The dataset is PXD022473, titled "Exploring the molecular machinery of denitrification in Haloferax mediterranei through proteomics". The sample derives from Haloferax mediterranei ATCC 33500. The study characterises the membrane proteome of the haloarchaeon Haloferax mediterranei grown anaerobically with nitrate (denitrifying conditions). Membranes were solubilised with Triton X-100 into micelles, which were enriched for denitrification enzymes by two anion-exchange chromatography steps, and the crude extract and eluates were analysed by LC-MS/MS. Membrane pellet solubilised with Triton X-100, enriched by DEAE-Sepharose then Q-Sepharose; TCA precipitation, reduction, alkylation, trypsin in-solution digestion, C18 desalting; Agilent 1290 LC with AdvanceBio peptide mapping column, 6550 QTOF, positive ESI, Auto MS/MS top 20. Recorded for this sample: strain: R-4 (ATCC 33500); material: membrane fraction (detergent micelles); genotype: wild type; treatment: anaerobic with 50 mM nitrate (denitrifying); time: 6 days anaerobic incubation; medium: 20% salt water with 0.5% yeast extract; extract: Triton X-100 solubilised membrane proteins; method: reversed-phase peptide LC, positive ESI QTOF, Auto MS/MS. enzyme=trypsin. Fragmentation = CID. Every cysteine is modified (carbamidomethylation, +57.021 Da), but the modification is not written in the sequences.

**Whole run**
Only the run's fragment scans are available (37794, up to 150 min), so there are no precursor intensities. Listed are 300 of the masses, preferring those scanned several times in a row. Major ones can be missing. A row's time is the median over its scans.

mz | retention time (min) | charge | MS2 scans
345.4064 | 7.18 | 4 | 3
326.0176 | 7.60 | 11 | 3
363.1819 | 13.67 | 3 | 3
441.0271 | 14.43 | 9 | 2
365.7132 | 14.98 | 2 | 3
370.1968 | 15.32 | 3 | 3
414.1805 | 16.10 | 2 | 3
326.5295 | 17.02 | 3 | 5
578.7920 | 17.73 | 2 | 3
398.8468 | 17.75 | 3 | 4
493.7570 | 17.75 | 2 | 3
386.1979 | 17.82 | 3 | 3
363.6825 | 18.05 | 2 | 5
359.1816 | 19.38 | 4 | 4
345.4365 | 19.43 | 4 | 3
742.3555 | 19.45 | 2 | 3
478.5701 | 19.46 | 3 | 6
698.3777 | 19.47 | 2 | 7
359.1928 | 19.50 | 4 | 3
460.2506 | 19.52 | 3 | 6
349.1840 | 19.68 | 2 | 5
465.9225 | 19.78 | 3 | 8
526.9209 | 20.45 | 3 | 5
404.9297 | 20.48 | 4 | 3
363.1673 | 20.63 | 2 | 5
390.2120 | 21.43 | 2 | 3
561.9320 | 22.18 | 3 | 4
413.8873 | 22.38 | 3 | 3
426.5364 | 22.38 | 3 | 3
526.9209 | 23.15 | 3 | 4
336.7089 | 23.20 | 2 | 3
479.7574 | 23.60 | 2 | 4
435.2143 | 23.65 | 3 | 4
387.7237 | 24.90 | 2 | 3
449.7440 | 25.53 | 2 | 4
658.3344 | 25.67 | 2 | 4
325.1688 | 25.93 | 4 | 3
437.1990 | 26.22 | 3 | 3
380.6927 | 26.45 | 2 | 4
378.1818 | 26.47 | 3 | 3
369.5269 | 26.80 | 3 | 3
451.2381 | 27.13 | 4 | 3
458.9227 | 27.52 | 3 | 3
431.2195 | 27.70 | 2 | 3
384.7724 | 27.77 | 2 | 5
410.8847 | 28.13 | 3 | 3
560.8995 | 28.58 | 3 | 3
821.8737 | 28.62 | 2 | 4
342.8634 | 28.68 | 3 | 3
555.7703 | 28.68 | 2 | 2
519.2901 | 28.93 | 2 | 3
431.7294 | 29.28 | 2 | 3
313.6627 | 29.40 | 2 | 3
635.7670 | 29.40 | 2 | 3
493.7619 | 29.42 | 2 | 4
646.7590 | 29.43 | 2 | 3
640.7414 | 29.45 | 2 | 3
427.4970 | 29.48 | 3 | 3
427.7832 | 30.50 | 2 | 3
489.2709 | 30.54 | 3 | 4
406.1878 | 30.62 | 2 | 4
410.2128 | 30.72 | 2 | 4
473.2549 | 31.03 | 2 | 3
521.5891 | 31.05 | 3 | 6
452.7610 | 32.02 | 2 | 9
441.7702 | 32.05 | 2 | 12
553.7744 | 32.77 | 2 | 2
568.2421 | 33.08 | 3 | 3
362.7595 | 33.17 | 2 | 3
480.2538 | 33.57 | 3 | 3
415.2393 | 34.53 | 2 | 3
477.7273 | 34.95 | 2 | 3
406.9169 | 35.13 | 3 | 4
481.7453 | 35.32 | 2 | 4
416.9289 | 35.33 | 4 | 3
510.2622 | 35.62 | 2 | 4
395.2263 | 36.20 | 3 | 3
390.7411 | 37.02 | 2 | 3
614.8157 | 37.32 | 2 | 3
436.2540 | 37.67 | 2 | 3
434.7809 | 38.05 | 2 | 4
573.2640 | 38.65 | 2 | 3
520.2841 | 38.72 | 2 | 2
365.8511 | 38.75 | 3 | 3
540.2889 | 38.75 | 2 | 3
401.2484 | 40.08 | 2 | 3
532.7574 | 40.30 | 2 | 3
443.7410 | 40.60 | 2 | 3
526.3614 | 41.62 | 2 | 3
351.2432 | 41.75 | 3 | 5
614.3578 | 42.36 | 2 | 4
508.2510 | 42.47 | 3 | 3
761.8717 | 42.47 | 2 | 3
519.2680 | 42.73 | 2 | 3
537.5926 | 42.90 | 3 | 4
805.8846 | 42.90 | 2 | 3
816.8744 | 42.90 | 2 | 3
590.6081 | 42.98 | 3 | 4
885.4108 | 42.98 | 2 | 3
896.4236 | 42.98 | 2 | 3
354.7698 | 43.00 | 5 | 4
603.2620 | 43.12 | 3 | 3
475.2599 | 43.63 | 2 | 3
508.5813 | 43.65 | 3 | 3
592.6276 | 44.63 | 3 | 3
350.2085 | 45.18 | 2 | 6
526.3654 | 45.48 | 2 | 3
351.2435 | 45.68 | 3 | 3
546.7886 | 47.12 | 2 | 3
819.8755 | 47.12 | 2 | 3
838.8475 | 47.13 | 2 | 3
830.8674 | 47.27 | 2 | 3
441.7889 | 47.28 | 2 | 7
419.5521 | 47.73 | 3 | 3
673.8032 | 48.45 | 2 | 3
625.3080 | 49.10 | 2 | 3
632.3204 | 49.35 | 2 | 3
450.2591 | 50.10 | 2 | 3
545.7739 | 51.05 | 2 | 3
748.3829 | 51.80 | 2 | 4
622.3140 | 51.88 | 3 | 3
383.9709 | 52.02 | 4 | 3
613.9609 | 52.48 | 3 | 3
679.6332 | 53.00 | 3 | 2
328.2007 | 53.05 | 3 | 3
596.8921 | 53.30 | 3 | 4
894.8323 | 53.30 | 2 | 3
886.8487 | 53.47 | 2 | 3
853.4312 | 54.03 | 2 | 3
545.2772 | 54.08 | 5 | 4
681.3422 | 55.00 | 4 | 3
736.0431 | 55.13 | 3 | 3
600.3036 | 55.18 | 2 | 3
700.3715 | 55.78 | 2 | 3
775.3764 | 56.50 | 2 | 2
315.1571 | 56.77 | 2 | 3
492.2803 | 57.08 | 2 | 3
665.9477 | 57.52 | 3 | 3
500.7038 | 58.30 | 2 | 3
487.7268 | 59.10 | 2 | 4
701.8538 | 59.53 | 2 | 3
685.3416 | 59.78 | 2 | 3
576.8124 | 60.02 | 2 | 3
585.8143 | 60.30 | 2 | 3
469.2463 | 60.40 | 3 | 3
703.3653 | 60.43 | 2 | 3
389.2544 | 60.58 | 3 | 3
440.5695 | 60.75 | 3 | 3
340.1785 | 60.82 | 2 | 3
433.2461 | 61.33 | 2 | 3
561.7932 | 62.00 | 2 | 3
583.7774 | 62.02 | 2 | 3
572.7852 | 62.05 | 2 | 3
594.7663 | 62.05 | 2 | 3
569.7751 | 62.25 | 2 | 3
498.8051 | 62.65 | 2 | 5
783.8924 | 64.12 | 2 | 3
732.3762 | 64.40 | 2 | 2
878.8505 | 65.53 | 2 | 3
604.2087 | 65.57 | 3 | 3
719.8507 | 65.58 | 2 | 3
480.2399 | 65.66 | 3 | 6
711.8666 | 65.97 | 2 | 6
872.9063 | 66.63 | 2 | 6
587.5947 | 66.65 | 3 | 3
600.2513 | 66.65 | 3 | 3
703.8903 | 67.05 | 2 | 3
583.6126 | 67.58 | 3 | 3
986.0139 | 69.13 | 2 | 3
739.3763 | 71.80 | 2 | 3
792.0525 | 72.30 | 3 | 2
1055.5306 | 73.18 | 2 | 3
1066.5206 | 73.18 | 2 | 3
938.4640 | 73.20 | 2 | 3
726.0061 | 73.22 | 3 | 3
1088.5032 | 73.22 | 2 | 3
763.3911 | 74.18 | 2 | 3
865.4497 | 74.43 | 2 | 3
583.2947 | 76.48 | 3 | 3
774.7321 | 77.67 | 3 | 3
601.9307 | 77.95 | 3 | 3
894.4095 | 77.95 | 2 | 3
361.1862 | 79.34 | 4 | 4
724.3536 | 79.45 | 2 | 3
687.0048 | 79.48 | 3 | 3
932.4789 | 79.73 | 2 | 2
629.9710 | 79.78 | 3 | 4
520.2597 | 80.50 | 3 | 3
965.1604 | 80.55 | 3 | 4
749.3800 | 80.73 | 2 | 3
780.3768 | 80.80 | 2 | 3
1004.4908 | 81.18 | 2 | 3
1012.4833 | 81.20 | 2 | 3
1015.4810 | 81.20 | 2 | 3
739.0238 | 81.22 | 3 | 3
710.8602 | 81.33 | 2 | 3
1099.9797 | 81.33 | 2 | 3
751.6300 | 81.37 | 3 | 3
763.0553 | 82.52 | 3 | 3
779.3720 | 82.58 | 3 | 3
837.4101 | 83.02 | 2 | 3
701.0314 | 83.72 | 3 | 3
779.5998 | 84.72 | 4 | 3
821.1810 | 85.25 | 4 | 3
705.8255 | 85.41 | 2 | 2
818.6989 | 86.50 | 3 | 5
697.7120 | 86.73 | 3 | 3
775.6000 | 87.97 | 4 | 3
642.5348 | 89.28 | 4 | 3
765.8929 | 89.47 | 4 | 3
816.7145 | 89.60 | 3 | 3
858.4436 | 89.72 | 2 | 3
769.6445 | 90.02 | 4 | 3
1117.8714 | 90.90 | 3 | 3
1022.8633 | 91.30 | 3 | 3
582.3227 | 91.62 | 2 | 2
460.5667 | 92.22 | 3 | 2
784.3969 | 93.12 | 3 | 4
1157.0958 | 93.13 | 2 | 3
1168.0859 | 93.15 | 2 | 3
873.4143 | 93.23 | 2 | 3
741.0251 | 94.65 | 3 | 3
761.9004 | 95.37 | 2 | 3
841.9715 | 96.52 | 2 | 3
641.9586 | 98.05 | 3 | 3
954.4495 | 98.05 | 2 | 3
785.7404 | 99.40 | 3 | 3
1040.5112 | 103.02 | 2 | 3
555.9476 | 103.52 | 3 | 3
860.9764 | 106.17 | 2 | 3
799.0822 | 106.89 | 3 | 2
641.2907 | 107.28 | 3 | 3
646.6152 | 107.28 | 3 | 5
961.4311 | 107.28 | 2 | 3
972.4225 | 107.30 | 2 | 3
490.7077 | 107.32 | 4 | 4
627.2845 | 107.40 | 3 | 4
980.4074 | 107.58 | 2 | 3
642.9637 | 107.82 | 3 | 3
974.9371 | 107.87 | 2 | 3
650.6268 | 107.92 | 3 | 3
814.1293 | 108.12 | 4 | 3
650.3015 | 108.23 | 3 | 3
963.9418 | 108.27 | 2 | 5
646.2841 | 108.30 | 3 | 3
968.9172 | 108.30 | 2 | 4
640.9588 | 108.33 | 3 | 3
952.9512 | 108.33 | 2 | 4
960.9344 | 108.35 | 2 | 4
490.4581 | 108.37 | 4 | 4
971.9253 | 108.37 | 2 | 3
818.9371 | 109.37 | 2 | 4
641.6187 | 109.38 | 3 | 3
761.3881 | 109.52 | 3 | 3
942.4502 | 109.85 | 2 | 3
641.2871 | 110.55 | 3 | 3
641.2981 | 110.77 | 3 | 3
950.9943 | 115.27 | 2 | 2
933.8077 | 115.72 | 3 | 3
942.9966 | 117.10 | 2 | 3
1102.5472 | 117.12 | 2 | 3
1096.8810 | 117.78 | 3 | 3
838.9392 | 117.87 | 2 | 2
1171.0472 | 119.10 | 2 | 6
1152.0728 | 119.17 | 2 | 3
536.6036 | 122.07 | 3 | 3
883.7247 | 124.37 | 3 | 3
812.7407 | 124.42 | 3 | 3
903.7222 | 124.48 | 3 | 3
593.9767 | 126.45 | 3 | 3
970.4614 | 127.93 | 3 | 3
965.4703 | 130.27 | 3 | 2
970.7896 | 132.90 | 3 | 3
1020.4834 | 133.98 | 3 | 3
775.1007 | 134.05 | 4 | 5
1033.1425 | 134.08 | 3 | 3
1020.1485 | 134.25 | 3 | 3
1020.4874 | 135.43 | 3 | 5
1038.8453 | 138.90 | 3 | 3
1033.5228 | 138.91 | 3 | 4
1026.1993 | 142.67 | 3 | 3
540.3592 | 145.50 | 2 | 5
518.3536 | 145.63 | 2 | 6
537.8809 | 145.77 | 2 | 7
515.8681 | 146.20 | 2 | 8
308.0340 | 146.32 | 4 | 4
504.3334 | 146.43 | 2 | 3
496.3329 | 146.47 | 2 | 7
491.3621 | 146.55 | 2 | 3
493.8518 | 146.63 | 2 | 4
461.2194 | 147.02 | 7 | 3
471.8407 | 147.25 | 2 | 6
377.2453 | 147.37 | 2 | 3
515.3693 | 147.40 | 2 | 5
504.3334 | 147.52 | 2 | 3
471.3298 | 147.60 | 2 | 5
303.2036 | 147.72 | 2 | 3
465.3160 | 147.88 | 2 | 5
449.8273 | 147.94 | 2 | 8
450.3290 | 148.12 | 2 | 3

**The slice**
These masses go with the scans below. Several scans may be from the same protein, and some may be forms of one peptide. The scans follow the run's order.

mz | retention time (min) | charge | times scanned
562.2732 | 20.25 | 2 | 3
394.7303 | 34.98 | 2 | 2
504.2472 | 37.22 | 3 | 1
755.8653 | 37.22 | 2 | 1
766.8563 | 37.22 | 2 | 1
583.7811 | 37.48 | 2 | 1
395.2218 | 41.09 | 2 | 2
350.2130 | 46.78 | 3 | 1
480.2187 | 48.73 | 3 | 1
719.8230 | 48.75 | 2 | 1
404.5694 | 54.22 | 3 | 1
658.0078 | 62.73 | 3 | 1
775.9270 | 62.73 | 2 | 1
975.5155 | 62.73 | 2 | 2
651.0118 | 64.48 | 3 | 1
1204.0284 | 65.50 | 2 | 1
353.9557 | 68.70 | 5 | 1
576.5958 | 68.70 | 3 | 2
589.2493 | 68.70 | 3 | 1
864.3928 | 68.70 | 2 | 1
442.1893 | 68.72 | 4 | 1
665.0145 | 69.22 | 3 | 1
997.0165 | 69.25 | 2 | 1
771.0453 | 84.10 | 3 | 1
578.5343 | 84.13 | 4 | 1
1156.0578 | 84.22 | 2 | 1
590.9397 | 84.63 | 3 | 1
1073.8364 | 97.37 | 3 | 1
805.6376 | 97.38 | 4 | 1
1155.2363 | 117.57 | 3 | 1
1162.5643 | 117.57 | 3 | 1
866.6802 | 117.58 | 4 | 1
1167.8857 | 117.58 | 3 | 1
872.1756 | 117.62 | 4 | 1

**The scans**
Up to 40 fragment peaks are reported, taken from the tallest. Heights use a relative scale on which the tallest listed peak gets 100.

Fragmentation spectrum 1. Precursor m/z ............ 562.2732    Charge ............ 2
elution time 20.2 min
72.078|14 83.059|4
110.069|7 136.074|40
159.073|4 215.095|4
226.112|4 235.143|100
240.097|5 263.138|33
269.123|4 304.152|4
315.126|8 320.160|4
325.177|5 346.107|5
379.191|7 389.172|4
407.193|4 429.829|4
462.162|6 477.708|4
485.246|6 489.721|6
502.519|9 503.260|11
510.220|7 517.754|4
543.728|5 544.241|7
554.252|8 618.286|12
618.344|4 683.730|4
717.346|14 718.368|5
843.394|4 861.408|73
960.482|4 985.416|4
Candidate peptides: {"YVGSVDAQER": "99%"}
Source protein: Carbohydrate ABC transporter substrate-binding protein (HFX_2896, I3R8K6)
Fragment ions:
235.143 a2
861.408 y8
136.074 immonium Y
263.138 b2
717.346 y6
618.286 y5
503.260 y4
485.246 y4-H2O
960.482 y9
407.193 b4
843.394 y8-H2O
320.160 b3

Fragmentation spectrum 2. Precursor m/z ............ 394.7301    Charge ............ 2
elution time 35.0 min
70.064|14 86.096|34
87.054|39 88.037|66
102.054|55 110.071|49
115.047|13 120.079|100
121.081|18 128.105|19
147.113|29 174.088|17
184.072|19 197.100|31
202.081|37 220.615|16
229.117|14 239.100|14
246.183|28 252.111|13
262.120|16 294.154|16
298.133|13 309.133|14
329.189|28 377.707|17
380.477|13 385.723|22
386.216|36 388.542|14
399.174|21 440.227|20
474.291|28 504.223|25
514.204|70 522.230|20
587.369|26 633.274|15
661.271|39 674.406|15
Candidate peptides: {"NSLDIVK": "99%"}
Source protein: Carbohydrate ABC transporter substrate-binding protein (HFX_2896, I3R8K6)
Fragment ions:
87.054 a1
202.081 b2
386.216 p-NH3++
86.096 immonium L/I
147.113 y1
474.291 y4
329.189 y6-NH3++
246.183 y2
587.369 y5
385.723 p-H2O++
184.072 b2-H2O
174.088 a2
674.406 y6
Likely also present: HNFDFEAM(ox)R (3+, m/z 394.84): b3 399.174, b4 514.204, y4 522.230, b5 661.271

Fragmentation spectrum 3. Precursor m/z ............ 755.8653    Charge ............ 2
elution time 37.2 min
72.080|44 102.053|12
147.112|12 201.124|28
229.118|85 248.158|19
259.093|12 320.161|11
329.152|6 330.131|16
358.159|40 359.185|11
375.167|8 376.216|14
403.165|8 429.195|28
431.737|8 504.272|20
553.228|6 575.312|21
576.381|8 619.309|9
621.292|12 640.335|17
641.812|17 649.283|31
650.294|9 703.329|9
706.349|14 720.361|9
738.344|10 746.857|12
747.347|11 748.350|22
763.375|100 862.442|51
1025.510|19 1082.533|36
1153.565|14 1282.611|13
Candidate peptides: {"VEEAGYVGMAQQTK": "99%"}
Source protein: Carbohydrate ABC transporter substrate-binding protein (HFX_2896, I3R8K6)
Fragment ions:
763.375 y7
229.118 b2
862.442 y8
72.080 immonium V
358.159 b3
1082.533 y10
649.283 b6
201.124 a2
429.195 b4
748.350 b7
575.312 y5
504.272 y4
1025.510 y9
248.158 y2
641.812 y12++
330.131 internal-EEA
706.349 y6
1153.565 y11
376.216 y3
1282.611 y12
746.857 p-H2O++
102.053 immonium E
147.112 y1
259.093 internal-EE
747.347 p-NH3++
320.161 internal-GYV

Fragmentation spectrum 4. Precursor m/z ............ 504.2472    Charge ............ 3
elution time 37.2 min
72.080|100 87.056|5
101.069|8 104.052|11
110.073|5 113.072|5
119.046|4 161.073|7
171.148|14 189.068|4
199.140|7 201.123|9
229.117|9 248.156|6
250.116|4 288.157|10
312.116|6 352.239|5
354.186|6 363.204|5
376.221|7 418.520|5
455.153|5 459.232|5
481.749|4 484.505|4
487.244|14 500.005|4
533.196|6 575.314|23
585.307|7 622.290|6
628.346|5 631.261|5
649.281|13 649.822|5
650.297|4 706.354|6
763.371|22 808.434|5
Same neutral mass as scan 3, in a different charge state and at about the same time. The peaks in common include that scan's b2, b6, y2, y3, y5, y6 and y7.
Candidate peptides: {"VEEAGYVGMAQQTK": "99%"}
Source protein: Carbohydrate ABC transporter substrate-binding protein (HFX_2896, I3R8K6)
Fragment ions:
72.080 immonium V
575.314 y5
763.371 y7
487.244 y4-NH3
649.281 b6
104.052 immonium M
288.157 y5++
201.123 a2
229.117 b2
376.221 y3
161.073 internal-GM-CO
248.156 y2
706.354 y6
631.261 b6-H2O
189.068 internal-GM

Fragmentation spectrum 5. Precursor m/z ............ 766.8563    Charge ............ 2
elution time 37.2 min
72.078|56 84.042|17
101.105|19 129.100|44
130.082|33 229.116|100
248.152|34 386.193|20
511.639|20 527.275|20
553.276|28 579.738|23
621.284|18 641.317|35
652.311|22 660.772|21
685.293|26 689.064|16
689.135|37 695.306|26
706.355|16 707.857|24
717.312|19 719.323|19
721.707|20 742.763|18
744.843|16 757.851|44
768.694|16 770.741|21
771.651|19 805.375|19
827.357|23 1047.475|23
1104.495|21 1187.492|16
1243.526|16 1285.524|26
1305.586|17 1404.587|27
Candidate peptides: no peptide assigned

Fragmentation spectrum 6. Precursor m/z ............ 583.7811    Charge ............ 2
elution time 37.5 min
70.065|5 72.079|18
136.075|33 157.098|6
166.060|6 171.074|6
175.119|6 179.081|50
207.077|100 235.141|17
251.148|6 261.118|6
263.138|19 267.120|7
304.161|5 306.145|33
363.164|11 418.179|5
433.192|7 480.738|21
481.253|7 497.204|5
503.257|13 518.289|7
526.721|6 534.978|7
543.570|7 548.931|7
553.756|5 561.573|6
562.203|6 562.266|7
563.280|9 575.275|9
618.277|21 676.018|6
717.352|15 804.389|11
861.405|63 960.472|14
Against scan 1, this peptide measures about 43.02 Da heavier. Shared peaks include scan 1's y4, y5, y6, y8 and y9. Moved by the same mass: scan 1's b2 to 306.145.
Candidate peptides: {"(carb)-YVGSVDAQER": "85%", "other": "15%"}
Source protein: Carbohydrate ABC transporter substrate-binding protein (HFX_2896, I3R8K6)
Fragment ions:
207.077 b1
861.405 y8
179.081 a1
306.145 b2
136.075 immonium Y
480.738 y9++
618.277 y5
72.079 immonium V
717.352 y6
960.472 y9
503.257 y4
804.389 y7
363.164 b3
175.119 y1
157.098 internal-VG
304.161 y2

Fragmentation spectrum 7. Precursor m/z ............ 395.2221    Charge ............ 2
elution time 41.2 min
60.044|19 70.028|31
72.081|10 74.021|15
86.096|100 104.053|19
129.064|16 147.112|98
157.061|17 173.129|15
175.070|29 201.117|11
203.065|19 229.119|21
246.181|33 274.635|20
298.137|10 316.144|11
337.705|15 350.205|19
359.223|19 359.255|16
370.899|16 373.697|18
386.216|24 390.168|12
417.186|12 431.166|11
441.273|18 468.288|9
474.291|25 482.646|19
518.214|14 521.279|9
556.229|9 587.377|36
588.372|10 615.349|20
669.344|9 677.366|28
Against scan 2, the neutral mass is about 0.98 Da heavier. Shared peaks include scan 2's y1, y2, y4 and y5. Moved by the same mass: scan 2's b2 to 203.065.
Candidate peptides: {"N(deam)SLDIVK": "95%"}
Source protein: Carbohydrate ABC transporter substrate-binding protein (HFX_2896, I3R8K6)
Fragment ions:
86.096 immonium L/I
147.112 y1
587.377 y5
246.181 y2
175.070 a2
474.291 y4
386.216 p-H2O++
229.119 internal-LD
203.065 b2
60.044 immonium S
441.273 internal-LDIV
337.705 y6++
298.137 b3-H2O
72.081 immonium V

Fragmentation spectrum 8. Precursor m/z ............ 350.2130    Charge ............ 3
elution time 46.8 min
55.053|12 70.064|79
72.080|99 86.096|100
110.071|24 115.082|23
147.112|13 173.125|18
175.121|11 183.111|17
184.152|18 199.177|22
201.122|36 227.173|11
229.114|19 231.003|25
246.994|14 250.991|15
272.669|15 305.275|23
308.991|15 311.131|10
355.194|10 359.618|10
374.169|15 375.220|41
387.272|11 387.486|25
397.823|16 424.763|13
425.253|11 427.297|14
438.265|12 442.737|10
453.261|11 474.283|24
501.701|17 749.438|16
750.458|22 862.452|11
Candidate peptides: unassigned

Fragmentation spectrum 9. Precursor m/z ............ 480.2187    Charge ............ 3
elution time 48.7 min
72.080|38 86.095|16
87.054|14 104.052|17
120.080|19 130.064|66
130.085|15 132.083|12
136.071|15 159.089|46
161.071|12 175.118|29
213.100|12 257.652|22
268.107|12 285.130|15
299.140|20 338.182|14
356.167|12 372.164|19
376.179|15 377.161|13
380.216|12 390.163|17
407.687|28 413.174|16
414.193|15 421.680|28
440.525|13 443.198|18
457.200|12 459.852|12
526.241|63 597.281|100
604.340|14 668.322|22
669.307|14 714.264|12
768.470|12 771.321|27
Candidate peptides: {"FHQGDWAAGMYR": "99%"}
Source protein: Carbohydrate ABC transporter substrate-binding protein (HFX_2896, I3R8K6)
Fragment ions:
597.281 y5
526.241 y4
159.089 immonium W
175.118 y1
421.680 b7++
771.321 b6
668.322 y6
299.140 y5++
120.080 immonium F
104.052 immonium M
413.174 b7-NH3++
285.130 b2
338.182 y2
377.161 b6-H2O++
457.200 b8++

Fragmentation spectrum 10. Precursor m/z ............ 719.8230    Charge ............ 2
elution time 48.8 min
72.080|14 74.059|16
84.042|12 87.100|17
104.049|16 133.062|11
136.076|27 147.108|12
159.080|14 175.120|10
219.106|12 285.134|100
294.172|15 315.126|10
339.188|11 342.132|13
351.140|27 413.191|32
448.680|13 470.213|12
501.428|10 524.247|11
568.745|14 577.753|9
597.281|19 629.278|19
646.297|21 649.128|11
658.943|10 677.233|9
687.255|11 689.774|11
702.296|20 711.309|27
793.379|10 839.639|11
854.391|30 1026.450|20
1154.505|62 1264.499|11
Same neutral mass as scan 9, in a different charge state and at about the same time. Shared peaks include scan 9's b2, y1 and y5.
Candidate peptides: {"FHQGDWAAGMYR": "99%"}
Source protein: Carbohydrate ABC transporter substrate-binding protein (HFX_2896, I3R8K6)
Fragment ions:
285.134 b2
1154.505 y10
413.191 b3
854.391 y7
711.309 p-NH3++
136.076 immonium Y
646.297 y11++
1026.450 y9
597.281 y5
568.745 y10-H2O++
448.680 b8-NH3++
470.213 b4
1264.499 b11
175.120 y1
577.753 y10++

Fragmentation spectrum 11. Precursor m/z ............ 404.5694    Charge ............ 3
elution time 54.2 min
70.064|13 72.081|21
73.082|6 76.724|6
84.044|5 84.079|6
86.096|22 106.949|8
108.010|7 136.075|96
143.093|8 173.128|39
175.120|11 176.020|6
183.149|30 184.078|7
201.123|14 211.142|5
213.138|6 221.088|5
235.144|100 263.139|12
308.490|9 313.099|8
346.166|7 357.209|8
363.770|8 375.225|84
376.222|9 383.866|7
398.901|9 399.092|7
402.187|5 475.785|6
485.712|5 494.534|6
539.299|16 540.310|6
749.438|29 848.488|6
Candidate peptides: {"YVTVPLNIHR": "95%"}
Source protein: Carbohydrate ABC transporter substrate-binding protein (HFX_2896, I3R8K6)
Fragment ions:
235.144 a2
136.075 immonium Y
375.225 y6++
173.128 internal-VT-CO
183.149 internal-PL-CO
749.438 y6
86.096 immonium L/I
72.081 immonium V
539.299 y4
201.123 internal-VT
70.064 immonium P
263.139 b2
175.120 y1
213.138 y3++
211.142 internal-PL

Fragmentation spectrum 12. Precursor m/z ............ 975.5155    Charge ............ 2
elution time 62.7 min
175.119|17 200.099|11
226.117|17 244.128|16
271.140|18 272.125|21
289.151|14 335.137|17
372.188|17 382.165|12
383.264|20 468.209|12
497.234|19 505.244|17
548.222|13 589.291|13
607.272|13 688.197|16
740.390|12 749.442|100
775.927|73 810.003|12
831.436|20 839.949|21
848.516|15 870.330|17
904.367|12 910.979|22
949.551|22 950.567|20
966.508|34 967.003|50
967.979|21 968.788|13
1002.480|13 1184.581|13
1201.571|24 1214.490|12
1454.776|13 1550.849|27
Candidate peptides: {"EAAQPAGNYVTVPLNIHR": "90%"}
Source protein: Carbohydrate ABC transporter substrate-binding protein (HFX_2896, I3R8K6)
Fragment ions:
749.442 y6
775.927 y14++
967.003 p-NH3++
966.508 p-H2O++
1550.849 y14
1201.571 b12
910.979 y17++
949.551 y8
272.125 b3
839.949 y15++
831.436 y15-NH3++
497.234 b5
271.140 internal-AAQ
335.137 internal-GNY
226.117 internal-QP
175.119 y1
244.128 a3
848.516 y7
607.272 b7-H2O
382.165 b4-H2O

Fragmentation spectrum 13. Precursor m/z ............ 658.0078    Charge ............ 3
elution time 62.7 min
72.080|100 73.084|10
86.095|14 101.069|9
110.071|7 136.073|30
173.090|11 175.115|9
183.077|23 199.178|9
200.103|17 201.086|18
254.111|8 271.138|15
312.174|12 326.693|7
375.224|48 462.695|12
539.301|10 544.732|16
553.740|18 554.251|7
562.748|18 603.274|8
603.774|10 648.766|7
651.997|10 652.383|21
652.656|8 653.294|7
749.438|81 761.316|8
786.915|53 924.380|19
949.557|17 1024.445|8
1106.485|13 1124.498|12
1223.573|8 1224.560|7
Candidate peptides: not identified

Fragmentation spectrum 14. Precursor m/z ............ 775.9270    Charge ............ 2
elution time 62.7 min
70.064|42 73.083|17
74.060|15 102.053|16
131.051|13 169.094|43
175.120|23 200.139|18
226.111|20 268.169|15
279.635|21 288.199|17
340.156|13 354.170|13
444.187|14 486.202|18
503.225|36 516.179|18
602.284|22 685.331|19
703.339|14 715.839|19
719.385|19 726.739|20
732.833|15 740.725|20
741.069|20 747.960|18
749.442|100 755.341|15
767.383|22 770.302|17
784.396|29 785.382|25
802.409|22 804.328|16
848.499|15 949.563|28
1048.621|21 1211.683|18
Against scan 11, the neutral mass is about 339.15 Da heavier. The peaks in common include scan 11's y1 and y6. Shifted by that mass: scan 11's b2 to 602.284 (b6 here).
Candidate peptides: {"PAGNYVTVPLNIHR": "99%"}
Source protein: Carbohydrate ABC transporter substrate-binding protein (HFX_2896, I3R8K6)
Fragment ions:
749.442 y6
169.094 b2
70.064 immonium P
503.225 b5
784.396 b8-H2O
949.563 y8
785.382 b8-NH3
175.120 y1
602.284 b6
802.409 b8
1048.621 y9
685.331 b7-H2O
1211.683 y10
486.202 b5-NH3
848.499 y7
74.060 immonium T
703.339 b7
340.156 b4

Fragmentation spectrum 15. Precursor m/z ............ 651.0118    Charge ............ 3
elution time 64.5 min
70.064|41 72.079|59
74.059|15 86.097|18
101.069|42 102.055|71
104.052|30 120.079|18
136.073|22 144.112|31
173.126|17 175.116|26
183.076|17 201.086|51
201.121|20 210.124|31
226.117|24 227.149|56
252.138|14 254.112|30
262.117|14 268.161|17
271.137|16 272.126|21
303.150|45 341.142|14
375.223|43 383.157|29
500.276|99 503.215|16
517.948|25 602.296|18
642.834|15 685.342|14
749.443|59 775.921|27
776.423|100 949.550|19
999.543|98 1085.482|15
Candidate peptides: {"EAAQPAGNYVTVPLNIHR with an M+1 precursor": "65%", "EAAQ(deam)PAGNYVTVPLNIHR": "10%", "EAAQPAGN(deam)YVTVPLNIHR": "5%", "other": "20%"}
Source protein: Carbohydrate ABC transporter substrate-binding protein (HFX_2896, I3R8K6), if the peptide is right
Fragment ions (best match):
776.423 y14++ isotope
102.055 a1
749.443 y6
72.079 immonium V
201.086 b2
375.223 y6++
101.069 immonium Q
70.064 immonium P
254.112 b3-H2O
383.157 b4-NH3
775.921 y14++
175.116 y1
226.117 internal-QP
136.073 immonium Y
272.126 b3
201.121 internal-VT
949.550 y8
86.097 immonium L/I
173.126 internal-VT-CO
183.076 b2-H2O
271.137 internal-AAQ
74.059 immonium T
1085.482 b11-NH3

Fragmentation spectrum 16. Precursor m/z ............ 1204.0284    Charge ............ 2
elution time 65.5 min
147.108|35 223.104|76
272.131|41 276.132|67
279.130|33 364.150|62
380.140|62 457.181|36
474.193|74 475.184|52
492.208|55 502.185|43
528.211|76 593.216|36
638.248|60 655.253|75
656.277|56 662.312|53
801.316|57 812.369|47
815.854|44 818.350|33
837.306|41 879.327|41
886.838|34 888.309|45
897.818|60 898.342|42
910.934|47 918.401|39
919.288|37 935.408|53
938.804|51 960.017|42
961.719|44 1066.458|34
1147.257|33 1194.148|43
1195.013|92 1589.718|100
Candidate peptides: {"QFSEYYPNDAGSISWQDANSK": "90%"}
Source protein: Carbohydrate ABC transporter substrate-binding protein (HFX_2896, I3R8K6)
Fragment ions:
1589.718 y15
1195.013 p-H2O++
474.193 b4-H2O
276.132 b2
364.150 internal-FSE
638.248 b5-NH3
801.316 b6-NH3
492.208 b4
935.408 y8
662.312 y6
475.184 b4-NH3
918.401 y8-NH3
1066.458 y19++
818.350 b6

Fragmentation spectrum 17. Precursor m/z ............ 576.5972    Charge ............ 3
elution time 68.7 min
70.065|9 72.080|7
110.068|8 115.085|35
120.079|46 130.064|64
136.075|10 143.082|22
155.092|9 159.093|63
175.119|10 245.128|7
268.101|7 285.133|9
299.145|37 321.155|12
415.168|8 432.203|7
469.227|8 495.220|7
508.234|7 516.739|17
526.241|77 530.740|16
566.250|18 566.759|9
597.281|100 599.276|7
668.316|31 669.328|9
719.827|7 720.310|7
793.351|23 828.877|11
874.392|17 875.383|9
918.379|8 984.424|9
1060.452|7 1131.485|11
Relative to scan 9, the neutral mass is about 289.14 Da heavier. The peaks in common include that scan's y1, y4, y5, y5++ and y6. Moved by the same mass, divided by the ion's charge: that scan's b6 to 1060.452 (b9 here), b7++ to 566.250 (b10++ here).
Candidate peptides: {"AAFFHQGDWAAGMYR": "99%"}
Source protein: Carbohydrate ABC transporter substrate-binding protein (HFX_2896, I3R8K6)
Fragment ions:
597.281 y5
526.241 y4
159.093 immonium W
120.079 immonium F
299.145 y5++
115.085 a2
668.316 y6
793.351 y13++
143.082 b2
566.250 b10++
874.392 b8
530.740 b9++
321.155 y2-NH3
828.877 y14++
1131.485 b10
175.119 y1
136.075 immonium Y
285.133 internal-FH
469.227 y3
1060.452 b9
508.234 y4-H2O
719.827 y12++
432.203 internal-FFH

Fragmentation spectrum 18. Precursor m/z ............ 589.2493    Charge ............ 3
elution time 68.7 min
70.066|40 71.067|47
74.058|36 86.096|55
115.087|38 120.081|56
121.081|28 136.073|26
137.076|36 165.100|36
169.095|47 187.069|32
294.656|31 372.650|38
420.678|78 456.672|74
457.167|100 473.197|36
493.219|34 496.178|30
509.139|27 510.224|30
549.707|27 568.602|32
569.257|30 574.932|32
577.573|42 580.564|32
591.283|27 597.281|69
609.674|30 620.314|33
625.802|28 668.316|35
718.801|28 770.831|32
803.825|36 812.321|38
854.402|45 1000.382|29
Candidate peptides: {"AAFFHQGDWAAGMYR + a calcium ion in place of two protons (+37.947 Da) (site open)": "40%", "other": "60%"}
Source protein: Carbohydrate ABC transporter substrate-binding protein (HFX_2896, I3R8K6), if the peptide is right
Fragment ions:
456.672 b8++
597.281 y5
120.081 immonium F
854.402 y7
115.087 a2
812.321 y13++
803.825 y13-NH3++
668.316 y6
549.707 b9++
136.073 immonium Y

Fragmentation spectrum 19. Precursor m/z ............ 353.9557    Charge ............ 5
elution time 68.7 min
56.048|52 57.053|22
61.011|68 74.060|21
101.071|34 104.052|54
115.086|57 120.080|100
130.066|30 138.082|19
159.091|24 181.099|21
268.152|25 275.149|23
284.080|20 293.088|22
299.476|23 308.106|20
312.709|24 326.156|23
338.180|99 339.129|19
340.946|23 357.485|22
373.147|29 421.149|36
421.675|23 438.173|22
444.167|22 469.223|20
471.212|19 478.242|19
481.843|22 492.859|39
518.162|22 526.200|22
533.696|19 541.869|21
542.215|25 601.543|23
Candidate peptides: not identified

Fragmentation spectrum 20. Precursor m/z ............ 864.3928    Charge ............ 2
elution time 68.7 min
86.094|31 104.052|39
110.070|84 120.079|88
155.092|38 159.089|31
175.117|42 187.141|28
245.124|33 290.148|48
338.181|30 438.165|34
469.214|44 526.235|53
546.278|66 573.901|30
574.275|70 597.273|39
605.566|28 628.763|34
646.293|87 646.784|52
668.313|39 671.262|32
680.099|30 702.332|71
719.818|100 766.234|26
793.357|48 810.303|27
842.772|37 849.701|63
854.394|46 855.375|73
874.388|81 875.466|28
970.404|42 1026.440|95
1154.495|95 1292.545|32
Same neutral mass as scan 17, at another charge and at about the same time. Shared peaks include scan 17's b8, y1, y4, y5, y6, y12++ and y13++.
Candidate peptides: {"AAFFHQGDWAAGMYR": "99%"}
Source protein: Carbohydrate ABC transporter substrate-binding protein (HFX_2896, I3R8K6)
Fragment ions:
719.818 y12++
1026.440 y9
1154.495 y10
120.079 immonium F
646.293 y11++
110.070 immonium H
874.388 b8
855.375 p-H2O++
702.332 b6
574.275 b5
546.278 a5
526.235 y4
290.148 b3
793.357 y13++
854.394 y7
469.214 y3
175.117 y1
104.052 immonium M
597.273 y5
668.313 y6
159.089 immonium W
338.181 y2

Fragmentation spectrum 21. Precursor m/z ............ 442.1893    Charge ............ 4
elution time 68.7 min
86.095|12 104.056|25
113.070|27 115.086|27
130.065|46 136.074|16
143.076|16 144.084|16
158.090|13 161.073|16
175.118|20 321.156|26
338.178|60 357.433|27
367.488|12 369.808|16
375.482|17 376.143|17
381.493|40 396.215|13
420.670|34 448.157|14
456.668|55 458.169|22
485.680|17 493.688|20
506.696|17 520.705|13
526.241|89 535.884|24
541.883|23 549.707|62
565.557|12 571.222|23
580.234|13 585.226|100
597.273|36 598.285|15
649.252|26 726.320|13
Against scan 20, the neutral mass is about 37.96 Da heavier. The peaks in common include scan 20's y1, y2, y4 and y5.
Candidate peptides: {"AAFFHQGDWAAGMYR plus a potassium ion in place of a proton (+37.956 Da), site not determined": "90%"}
Source protein: Carbohydrate ABC transporter substrate-binding protein (HFX_2896, I3R8K6)
Fragment ions:
585.226 b10++
526.241 y4
549.707 b9++
338.178 y2
456.668 b8++
597.273 y5
115.086 a2
321.156 y2-NH3
649.252 b12++
541.883 y13+++
175.118 y1
136.074 immonium Y
448.157 b8-NH3++
158.090 y1-NH3
565.557 y14+++

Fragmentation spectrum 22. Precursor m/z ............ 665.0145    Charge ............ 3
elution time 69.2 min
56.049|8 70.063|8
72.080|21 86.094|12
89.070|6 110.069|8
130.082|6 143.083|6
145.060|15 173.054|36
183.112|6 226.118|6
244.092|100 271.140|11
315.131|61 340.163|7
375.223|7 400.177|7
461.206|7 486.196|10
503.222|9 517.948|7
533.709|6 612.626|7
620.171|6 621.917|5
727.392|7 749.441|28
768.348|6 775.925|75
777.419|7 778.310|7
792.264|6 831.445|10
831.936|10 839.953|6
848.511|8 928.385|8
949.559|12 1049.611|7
Candidate peptides: {"(carb)-EAAQPAGNYVTVPLNIHR": "40%", "other": "60%"}
Source protein: Carbohydrate ABC transporter substrate-binding protein (HFX_2896, I3R8K6), if the peptide is right
Fragment ions:
244.092 b2
775.925 y14++
315.131 b3
173.054 b1
749.441 y6
72.080 immonium V
145.060 a1
949.559 y8
86.094 immonium L/I
271.140 internal-AAQ
831.445 y15-NH3++
503.222 internal-PAGNY
110.069 immonium H
70.063 immonium P
928.385 b9-NH3
848.511 y7
375.223 y6++
727.392 y13++
340.163 internal-PAGN
839.953 y15++
226.118 internal-QP

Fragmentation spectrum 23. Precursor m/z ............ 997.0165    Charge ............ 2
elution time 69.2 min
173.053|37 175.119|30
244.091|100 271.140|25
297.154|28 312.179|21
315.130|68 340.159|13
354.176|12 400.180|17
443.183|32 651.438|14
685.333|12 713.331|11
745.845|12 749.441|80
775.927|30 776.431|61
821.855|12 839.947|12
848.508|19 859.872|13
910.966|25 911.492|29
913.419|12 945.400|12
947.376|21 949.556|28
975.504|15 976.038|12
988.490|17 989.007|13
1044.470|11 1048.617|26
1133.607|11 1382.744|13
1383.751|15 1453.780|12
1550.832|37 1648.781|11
Compared with scan 12, the neutral mass is about 43.00 Da heavier. The peaks in common include scan 12's y1, y6, y7, y8, y14, y14++ and y15++. Shifted by that mass: scan 12's b3 to 315.130.
Candidate peptides: {"(carb)-EAAQPAGNYVTVPLNIHR": "90%"}
Source protein: Carbohydrate ABC transporter substrate-binding protein (HFX_2896, I3R8K6)
Fragment ions:
244.091 b2
749.441 y6
315.130 b3
173.053 b1
1550.832 y14
443.183 b4
175.119 y1
775.927 y14++
297.154 internal-AQP
949.556 y8
1048.617 y9
271.140 internal-AAQ
312.179 y2
848.508 y7
988.490 p-NH3++
1383.751 y12 isotope
340.159 internal-PAGN
1382.744 y12
354.176 internal-QPAG
945.400 b9
839.947 y15++
1453.780 y13
1044.470 b10

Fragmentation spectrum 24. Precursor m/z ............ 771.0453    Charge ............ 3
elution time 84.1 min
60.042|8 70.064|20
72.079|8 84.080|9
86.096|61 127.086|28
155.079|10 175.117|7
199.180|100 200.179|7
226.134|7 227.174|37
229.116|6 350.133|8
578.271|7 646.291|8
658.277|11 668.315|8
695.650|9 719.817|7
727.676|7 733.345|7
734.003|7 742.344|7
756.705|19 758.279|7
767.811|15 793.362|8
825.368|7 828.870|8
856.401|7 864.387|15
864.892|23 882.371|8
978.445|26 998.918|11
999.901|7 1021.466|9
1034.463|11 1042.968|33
Candidate peptides: {"LIEGK(carb)AAFFHQGDWAAGMYR": "40%", "other": "60%"}
Source protein: Carbohydrate ABC transporter substrate-binding protein (HFX_2896, I3R8K6), if the peptide is right
Fragment ions:
199.180 a2
86.096 immonium L/I
227.174 b2
1042.968 y18++
978.445 y17++
864.892 y15++ isotope
864.387 y15++
1034.463 y18-NH3++
695.650 y18+++
828.870 y14++
668.315 y6
733.345 y19+++
175.117 y1
719.817 y12++

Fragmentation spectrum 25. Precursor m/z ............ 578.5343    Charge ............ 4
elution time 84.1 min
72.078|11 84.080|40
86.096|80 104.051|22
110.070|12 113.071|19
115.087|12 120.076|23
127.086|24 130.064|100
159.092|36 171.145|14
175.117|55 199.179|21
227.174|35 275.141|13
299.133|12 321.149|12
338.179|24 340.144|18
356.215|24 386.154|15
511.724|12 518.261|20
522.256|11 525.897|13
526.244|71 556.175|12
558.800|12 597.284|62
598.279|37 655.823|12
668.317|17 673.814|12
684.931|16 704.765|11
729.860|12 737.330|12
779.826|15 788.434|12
Candidate peptides: {"LIEGK(carb)AAFFHQGDWAAGMYR": "35%", "other": "65%"}
Source protein: Carbohydrate ABC transporter substrate-binding protein (HFX_2896, I3R8K6), if the peptide is right
Fragment ions:
86.096 immonium L/I
526.244 y4
175.117 y1
159.092 immonium W
227.174 b2
356.215 b3
338.179 y2
104.051 immonium M
199.179 a2
668.317 y6
110.070 immonium H
321.149 y2-NH3

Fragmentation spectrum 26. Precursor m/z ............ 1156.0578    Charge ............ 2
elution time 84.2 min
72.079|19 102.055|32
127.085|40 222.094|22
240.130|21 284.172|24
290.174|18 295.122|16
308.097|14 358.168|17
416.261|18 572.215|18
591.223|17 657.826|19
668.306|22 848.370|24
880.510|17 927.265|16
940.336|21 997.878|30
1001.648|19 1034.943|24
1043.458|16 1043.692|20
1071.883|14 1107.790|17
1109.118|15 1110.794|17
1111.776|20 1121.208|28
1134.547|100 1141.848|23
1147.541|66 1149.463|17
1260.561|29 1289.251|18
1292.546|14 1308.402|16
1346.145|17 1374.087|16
Candidate peptides: none found

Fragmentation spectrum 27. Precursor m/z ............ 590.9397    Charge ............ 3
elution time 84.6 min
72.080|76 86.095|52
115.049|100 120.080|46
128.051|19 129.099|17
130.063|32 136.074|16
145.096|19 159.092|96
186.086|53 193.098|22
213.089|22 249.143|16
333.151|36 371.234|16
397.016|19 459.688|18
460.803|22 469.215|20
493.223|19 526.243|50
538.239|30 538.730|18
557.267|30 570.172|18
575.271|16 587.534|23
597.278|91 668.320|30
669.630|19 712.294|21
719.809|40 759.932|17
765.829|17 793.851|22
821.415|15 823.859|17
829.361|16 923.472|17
Compared with scan 20, the neutral mass is about 43.03 Da heavier. Shared peaks include scan 20's y3, y4, y5, y6 and y12++.
Candidate peptides: {"(carb)-AAFFHQGDWAAGMYR": "90%"}
Source protein: Carbohydrate ABC transporter substrate-binding protein (HFX_2896, I3R8K6)
Fragment ions:
115.049 b1
159.092 immonium W
597.278 y5
186.086 b2
526.243 y4
120.080 immonium F
719.809 y12++
333.151 b3
668.320 y6
469.215 y3
136.074 immonium Y

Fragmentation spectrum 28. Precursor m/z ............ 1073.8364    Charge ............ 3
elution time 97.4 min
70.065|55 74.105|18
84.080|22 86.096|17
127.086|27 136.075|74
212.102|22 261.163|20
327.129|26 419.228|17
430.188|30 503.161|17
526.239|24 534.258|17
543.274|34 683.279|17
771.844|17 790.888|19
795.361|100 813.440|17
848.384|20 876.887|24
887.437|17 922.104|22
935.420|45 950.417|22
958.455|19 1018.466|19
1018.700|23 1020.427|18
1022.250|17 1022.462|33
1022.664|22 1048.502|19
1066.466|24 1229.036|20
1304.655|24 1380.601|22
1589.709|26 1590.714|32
Candidate peptides: {"NSLDIVK(carb)QFSEYYPNDAGSISWQDANSK": "40%", "other": "60%"}
Source protein: Carbohydrate ABC transporter substrate-binding protein (HFX_2896, I3R8K6), if the peptide is right
Fragment ions:
795.361 y15++
136.075 immonium Y
70.065 immonium P
935.420 y8
543.274 b5
1590.714 y15 isotope
430.188 b4
327.129 internal-PND
1589.709 y15
876.887 y16++
1066.466 y19++
1304.655 b11
84.080 immonium K-NH3
212.102 internal-PN
848.384 y7
1048.502 y9
534.258 y5
419.228 y4
86.096 immonium L/I
813.440 b7

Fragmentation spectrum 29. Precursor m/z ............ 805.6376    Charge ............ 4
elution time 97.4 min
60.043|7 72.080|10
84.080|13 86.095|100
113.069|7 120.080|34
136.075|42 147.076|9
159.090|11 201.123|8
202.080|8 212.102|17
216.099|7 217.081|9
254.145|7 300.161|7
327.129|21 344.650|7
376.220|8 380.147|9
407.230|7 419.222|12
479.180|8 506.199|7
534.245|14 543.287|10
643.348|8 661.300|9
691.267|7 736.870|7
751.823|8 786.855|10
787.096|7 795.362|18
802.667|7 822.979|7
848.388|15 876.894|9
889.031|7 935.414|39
Candidate peptides: {"NSLDIVK(carb)QFSEYYPNDAGSISWQDANSK": "35%", "other": "65%"}
Source protein: Carbohydrate ABC transporter substrate-binding protein (HFX_2896, I3R8K6), if the peptide is right
Fragment ions:
86.095 immonium L/I
136.075 immonium Y
935.414 y8
120.080 immonium F
327.129 internal-PND
795.362 y15++
212.102 internal-PN
848.388 y7
534.245 y5
84.080 immonium K-NH3
419.222 y4
159.090 immonium W
786.855 y15-NH3++
543.287 b5
72.080 immonium V
876.894 y16++
380.147 internal-SEY
217.081 internal-SE
202.080 b2
201.123 internal-SL
407.230 b7++
60.043 immonium S
216.099 internal-AGS

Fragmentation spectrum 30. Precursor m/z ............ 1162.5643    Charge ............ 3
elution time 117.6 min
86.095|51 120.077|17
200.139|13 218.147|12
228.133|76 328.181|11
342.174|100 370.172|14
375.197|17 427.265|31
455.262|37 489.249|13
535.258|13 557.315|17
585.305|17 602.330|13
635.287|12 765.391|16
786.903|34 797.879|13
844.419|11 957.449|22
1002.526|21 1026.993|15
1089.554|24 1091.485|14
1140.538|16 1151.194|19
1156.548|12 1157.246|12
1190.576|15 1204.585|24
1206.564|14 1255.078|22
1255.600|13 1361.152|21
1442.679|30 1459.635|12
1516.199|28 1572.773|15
Candidate peptides: {"LNNLFYNVEVVEDAGVDPASIDSPSALVDAMAK with a sodium ion in place of a proton (+21.982 Da) (unlocalised)": "40%", "other": "60%"}
Source protein: Carbohydrate ABC transporter substrate-binding protein (HFX_2896, I3R8K6), if the peptide is right
Fragment ions:
342.174 b3
228.133 b2
86.095 immonium L/I
455.262 b4
786.903 y16++
427.265 a4
1442.679 y28++
1516.199 y29++
1089.554 y11
1204.585 y12
1361.152 y27++
1002.526 y10
585.305 b5-NH3
765.391 b6
1140.538 y23++
1572.773 y16
200.139 a2
602.330 b5
535.258 y5
1156.548 p-H2O+++
218.147 y2
844.419 y17++

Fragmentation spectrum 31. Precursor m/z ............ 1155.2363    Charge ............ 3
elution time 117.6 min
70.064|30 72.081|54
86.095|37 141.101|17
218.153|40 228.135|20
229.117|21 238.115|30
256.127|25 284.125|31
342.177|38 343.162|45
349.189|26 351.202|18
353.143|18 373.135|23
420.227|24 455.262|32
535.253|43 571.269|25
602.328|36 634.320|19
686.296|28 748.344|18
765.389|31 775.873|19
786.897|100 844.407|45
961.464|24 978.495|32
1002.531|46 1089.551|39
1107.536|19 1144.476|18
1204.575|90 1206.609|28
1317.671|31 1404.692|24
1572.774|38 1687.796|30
Candidate peptides: {"LNNLFYNVEVVEDAGVDPASIDSPSALVDAMAK": "99%"}
Source protein: Carbohydrate ABC transporter substrate-binding protein (HFX_2896, I3R8K6)
Fragment ions:
786.897 y16++
1204.575 y12
72.081 immonium V
1002.531 y10
343.162 internal-NVE
844.407 y17++
535.253 y5
218.153 y2
1089.551 y11
342.177 b3
1572.774 y16
86.095 immonium L/I
602.328 b5
455.262 b4
978.495 b8
765.389 b6
1317.671 y13
284.125 internal-DPA
70.064 immonium P
1687.796 y17
1206.609 b10
349.189 y3
256.127 internal-PAS
571.269 internal-PASIDS
420.227 y4
961.464 b8-NH3
1404.692 y14
373.135 internal-EDAG
229.117 internal-VE
228.135 b2
634.320 y6
1107.536 b9

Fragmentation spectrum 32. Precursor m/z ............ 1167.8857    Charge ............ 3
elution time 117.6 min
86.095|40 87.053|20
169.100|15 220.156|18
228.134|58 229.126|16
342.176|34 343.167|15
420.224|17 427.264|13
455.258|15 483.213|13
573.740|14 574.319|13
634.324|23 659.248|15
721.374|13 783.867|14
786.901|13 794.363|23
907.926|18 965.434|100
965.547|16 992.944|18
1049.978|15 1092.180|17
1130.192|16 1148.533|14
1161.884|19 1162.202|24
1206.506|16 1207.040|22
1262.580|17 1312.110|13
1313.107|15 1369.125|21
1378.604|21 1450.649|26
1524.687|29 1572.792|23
Candidate peptides: {"LNNLFYNVEVVEDAGVDPASIDSPSALVDAMAK with a calcium ion in place of two protons (+37.947 Da) (unlocalised)": "40%", "other": "60%"}
Source protein: Carbohydrate ABC transporter substrate-binding protein (HFX_2896, I3R8K6), if the peptide is right
Fragment ions:
228.134 b2
86.095 immonium L/I
342.176 b3
1450.649 y28++
1162.202 p-NH3+++
634.324 y6
1572.792 y16
1369.125 y27++
1161.884 p-H2O+++
1262.580 y25++
1092.180 y31+++
420.224 y4
1130.192 y32+++
455.258 b4
1148.533 y23++
1312.110 y26++
427.264 a4
786.901 y16++

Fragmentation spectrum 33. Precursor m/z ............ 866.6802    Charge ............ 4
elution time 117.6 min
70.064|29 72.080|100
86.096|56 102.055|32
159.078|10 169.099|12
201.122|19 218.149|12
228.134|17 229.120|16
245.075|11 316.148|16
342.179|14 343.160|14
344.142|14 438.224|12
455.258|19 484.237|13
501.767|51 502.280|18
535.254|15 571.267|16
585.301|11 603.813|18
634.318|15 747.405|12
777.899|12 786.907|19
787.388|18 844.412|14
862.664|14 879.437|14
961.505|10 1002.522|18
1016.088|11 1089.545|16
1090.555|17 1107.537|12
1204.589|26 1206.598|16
Same neutral mass as scan 31, at another charge and at about the same time. The peaks in common include scan 31's y2, y5, y6, y10, y11, y12, y16++ and y17++.
Candidate peptides: {"LNNLFYNVEVVEDAGVDPASIDSPSALVDAMAK": "90%"}
Source protein: Carbohydrate ABC transporter substrate-binding protein (HFX_2896, I3R8K6)
Fragment ions:
72.080 immonium V
86.096 immonium L/I
501.767 y10++
102.055 immonium E
70.064 immonium P
1204.589 y12
201.122 y2-NH3
786.907 y16++
455.258 b4
1002.522 y10
228.134 b2
1090.555 y11 isotope
1089.545 y11
1206.598 b10
571.267 internal-PASIDS
229.120 internal-VE
316.148 internal-SID
634.318 y6
535.254 y5
879.437 b7
344.142 internal-VED
343.160 internal-NVE
844.412 y17++
342.179 b3
484.237 internal-PASID
747.405 y7
169.099 internal-PA
1107.537 b9
777.899 y16-H2O++
218.149 y2
245.075 internal-ED
585.301 b5-NH3

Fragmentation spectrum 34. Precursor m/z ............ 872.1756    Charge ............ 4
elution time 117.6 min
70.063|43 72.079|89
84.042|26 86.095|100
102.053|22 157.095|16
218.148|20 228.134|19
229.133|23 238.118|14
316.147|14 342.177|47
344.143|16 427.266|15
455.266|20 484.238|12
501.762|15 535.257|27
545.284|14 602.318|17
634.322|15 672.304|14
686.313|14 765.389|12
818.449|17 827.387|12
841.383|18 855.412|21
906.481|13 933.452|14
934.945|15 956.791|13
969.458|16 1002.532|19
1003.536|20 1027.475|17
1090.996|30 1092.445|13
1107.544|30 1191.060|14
Candidate peptides: {"LNNLFYNVEVVEDAGVDPASIDSPSALVDAMAK, carrying a sodium ion in place of a proton (+21.982 Da) at an undetermined site": "40%", "other": "60%"}
Source protein: Carbohydrate ABC transporter substrate-binding protein (HFX_2896, I3R8K6), if the peptide is right
Fragment ions:
86.095 immonium L/I
72.079 immonium V
342.177 b3
70.063 immonium P
1090.996 y22++
1107.544 b9
535.257 y5
855.412 y17++
1003.536 y10 isotope
218.148 y2
455.266 b4
1002.532 y10
228.134 b2
602.318 b5
818.449 y8
344.143 internal-VED
157.095 internal-GV
634.322 y6
427.266 a4
501.762 y10++
933.452 y19++
545.284 y11++
765.389 b6

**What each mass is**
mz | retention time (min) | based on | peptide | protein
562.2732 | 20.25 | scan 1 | YVGSVDAQER | Carbohydrate ABC transporter substrate-binding protein (I3R8K6)
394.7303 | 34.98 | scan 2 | NSLDIVK | Carbohydrate ABC transporter substrate-binding protein (I3R8K6)
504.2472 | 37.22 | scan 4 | VEEAGYVGMAQQTK | Carbohydrate ABC transporter substrate-binding protein (I3R8K6)
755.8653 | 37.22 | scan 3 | VEEAGYVGMAQQTK | Carbohydrate ABC transporter substrate-binding protein (I3R8K6)
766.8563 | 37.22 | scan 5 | unassigned | -
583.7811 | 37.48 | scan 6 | (carb)-YVGSVDAQER | Carbohydrate ABC transporter substrate-binding protein (I3R8K6)
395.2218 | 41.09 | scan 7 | N(deam)SLDIVK | Carbohydrate ABC transporter substrate-binding protein (I3R8K6)
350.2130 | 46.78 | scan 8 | unassigned | -
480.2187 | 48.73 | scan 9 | FHQGDWAAGMYR | Carbohydrate ABC transporter substrate-binding protein (I3R8K6)
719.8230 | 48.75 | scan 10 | FHQGDWAAGMYR | Carbohydrate ABC transporter substrate-binding protein (I3R8K6)
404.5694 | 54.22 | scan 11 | YVTVPLNIHR | Carbohydrate ABC transporter substrate-binding protein (I3R8K6)
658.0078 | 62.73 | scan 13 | unassigned | -
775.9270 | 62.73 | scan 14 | PAGNYVTVPLNIHR | Carbohydrate ABC transporter substrate-binding protein (I3R8K6)
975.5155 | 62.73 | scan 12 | EAAQPAGNYVTVPLNIHR | Carbohydrate ABC transporter substrate-binding protein (I3R8K6)
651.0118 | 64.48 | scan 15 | EAAQPAGNYVTVPLNIHR with an M+1 precursor (uncertain) | Carbohydrate ABC transporter substrate-binding protein (I3R8K6), if the peptide is right
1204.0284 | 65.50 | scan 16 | QFSEYYPNDAGSISWQDANSK | Carbohydrate ABC transporter substrate-binding protein (I3R8K6)
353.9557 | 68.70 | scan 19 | unassigned | -
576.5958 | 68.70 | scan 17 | AAFFHQGDWAAGMYR | Carbohydrate ABC transporter substrate-binding protein (I3R8K6)
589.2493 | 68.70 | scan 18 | AAFFHQGDWAAGMYR + a calcium ion in place of two protons (+37.947 Da) (site open) (only a guess) | Carbohydrate ABC transporter substrate-binding protein (I3R8K6), if the peptide is right
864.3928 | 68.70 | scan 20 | AAFFHQGDWAAGMYR | Carbohydrate ABC transporter substrate-binding protein (I3R8K6)
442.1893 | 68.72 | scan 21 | AAFFHQGDWAAGMYR with a potassium ion in place of a proton (+37.956 Da) (unlocalised) | Carbohydrate ABC transporter substrate-binding protein (I3R8K6)
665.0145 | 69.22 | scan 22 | (carb)-EAAQPAGNYVTVPLNIHR (only a guess) | Carbohydrate ABC transporter substrate-binding protein (I3R8K6), if the peptide is right
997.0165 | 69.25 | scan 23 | (carb)-EAAQPAGNYVTVPLNIHR | Carbohydrate ABC transporter substrate-binding protein (I3R8K6)
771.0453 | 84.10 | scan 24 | LIEGK(carb)AAFFHQGDWAAGMYR (only a guess) | Carbohydrate ABC transporter substrate-binding protein (I3R8K6), if the peptide is right
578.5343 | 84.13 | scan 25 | LIEGK(carb)AAFFHQGDWAAGMYR (only a guess) | Carbohydrate ABC transporter substrate-binding protein (I3R8K6), if the peptide is right
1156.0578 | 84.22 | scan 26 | unassigned | -
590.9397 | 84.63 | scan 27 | (carb)-AAFFHQGDWAAGMYR | Carbohydrate ABC transporter substrate-binding protein (I3R8K6)
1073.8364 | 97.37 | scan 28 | NSLDIVK(carb)QFSEYYPNDAGSISWQDANSK (only a guess) | Carbohydrate ABC transporter substrate-binding protein (I3R8K6), if the peptide is right
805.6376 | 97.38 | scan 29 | NSLDIVK(carb)QFSEYYPNDAGSISWQDANSK (only a guess) | Carbohydrate ABC transporter substrate-binding protein (I3R8K6), if the peptide is right
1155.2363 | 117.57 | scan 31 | LNNLFYNVEVVEDAGVDPASIDSPSALVDAMAK | Carbohydrate ABC transporter substrate-binding protein (I3R8K6)
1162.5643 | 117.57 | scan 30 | LNNLFYNVEVVEDAGVDPASIDSPSALVDAMAK with a sodium ion in place of a proton (+21.982 Da); the site is not settled (only a guess) | Carbohydrate ABC transporter substrate-binding protein (I3R8K6), if the peptide is right
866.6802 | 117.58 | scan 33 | LNNLFYNVEVVEDAGVDPASIDSPSALVDAMAK | Carbohydrate ABC transporter substrate-binding protein (I3R8K6)
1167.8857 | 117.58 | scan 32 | LNNLFYNVEVVEDAGVDPASIDSPSALVDAMAK and a calcium ion in place of two protons (+37.947 Da), position not fixed by the fragments (only a guess) | Carbohydrate ABC transporter substrate-binding protein (I3R8K6), if the peptide is right
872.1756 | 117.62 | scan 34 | LNNLFYNVEVVEDAGVDPASIDSPSALVDAMAK with a sodium ion in place of a proton (+21.982 Da) (unlocalised) (only a guess) | Carbohydrate ABC transporter substrate-binding protein (I3R8K6), if the peptide is right

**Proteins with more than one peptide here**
- Scans 1, 2, 3, 4, 6, 7, 9, 10, 11, 12, 14, 16, 17, 20, 21, 23, 27, 31 and 33: 10 peptides of Carbohydrate ABC transporter substrate-binding protein (HFX_2896, I3R8K6). These scans cover residues 168-232, 271-298, 304-318 and 366-375 of its 454 residues. Scans 15, 18, 22, 24, 25, 28, 29, 30, 32 and 34 may belong here too.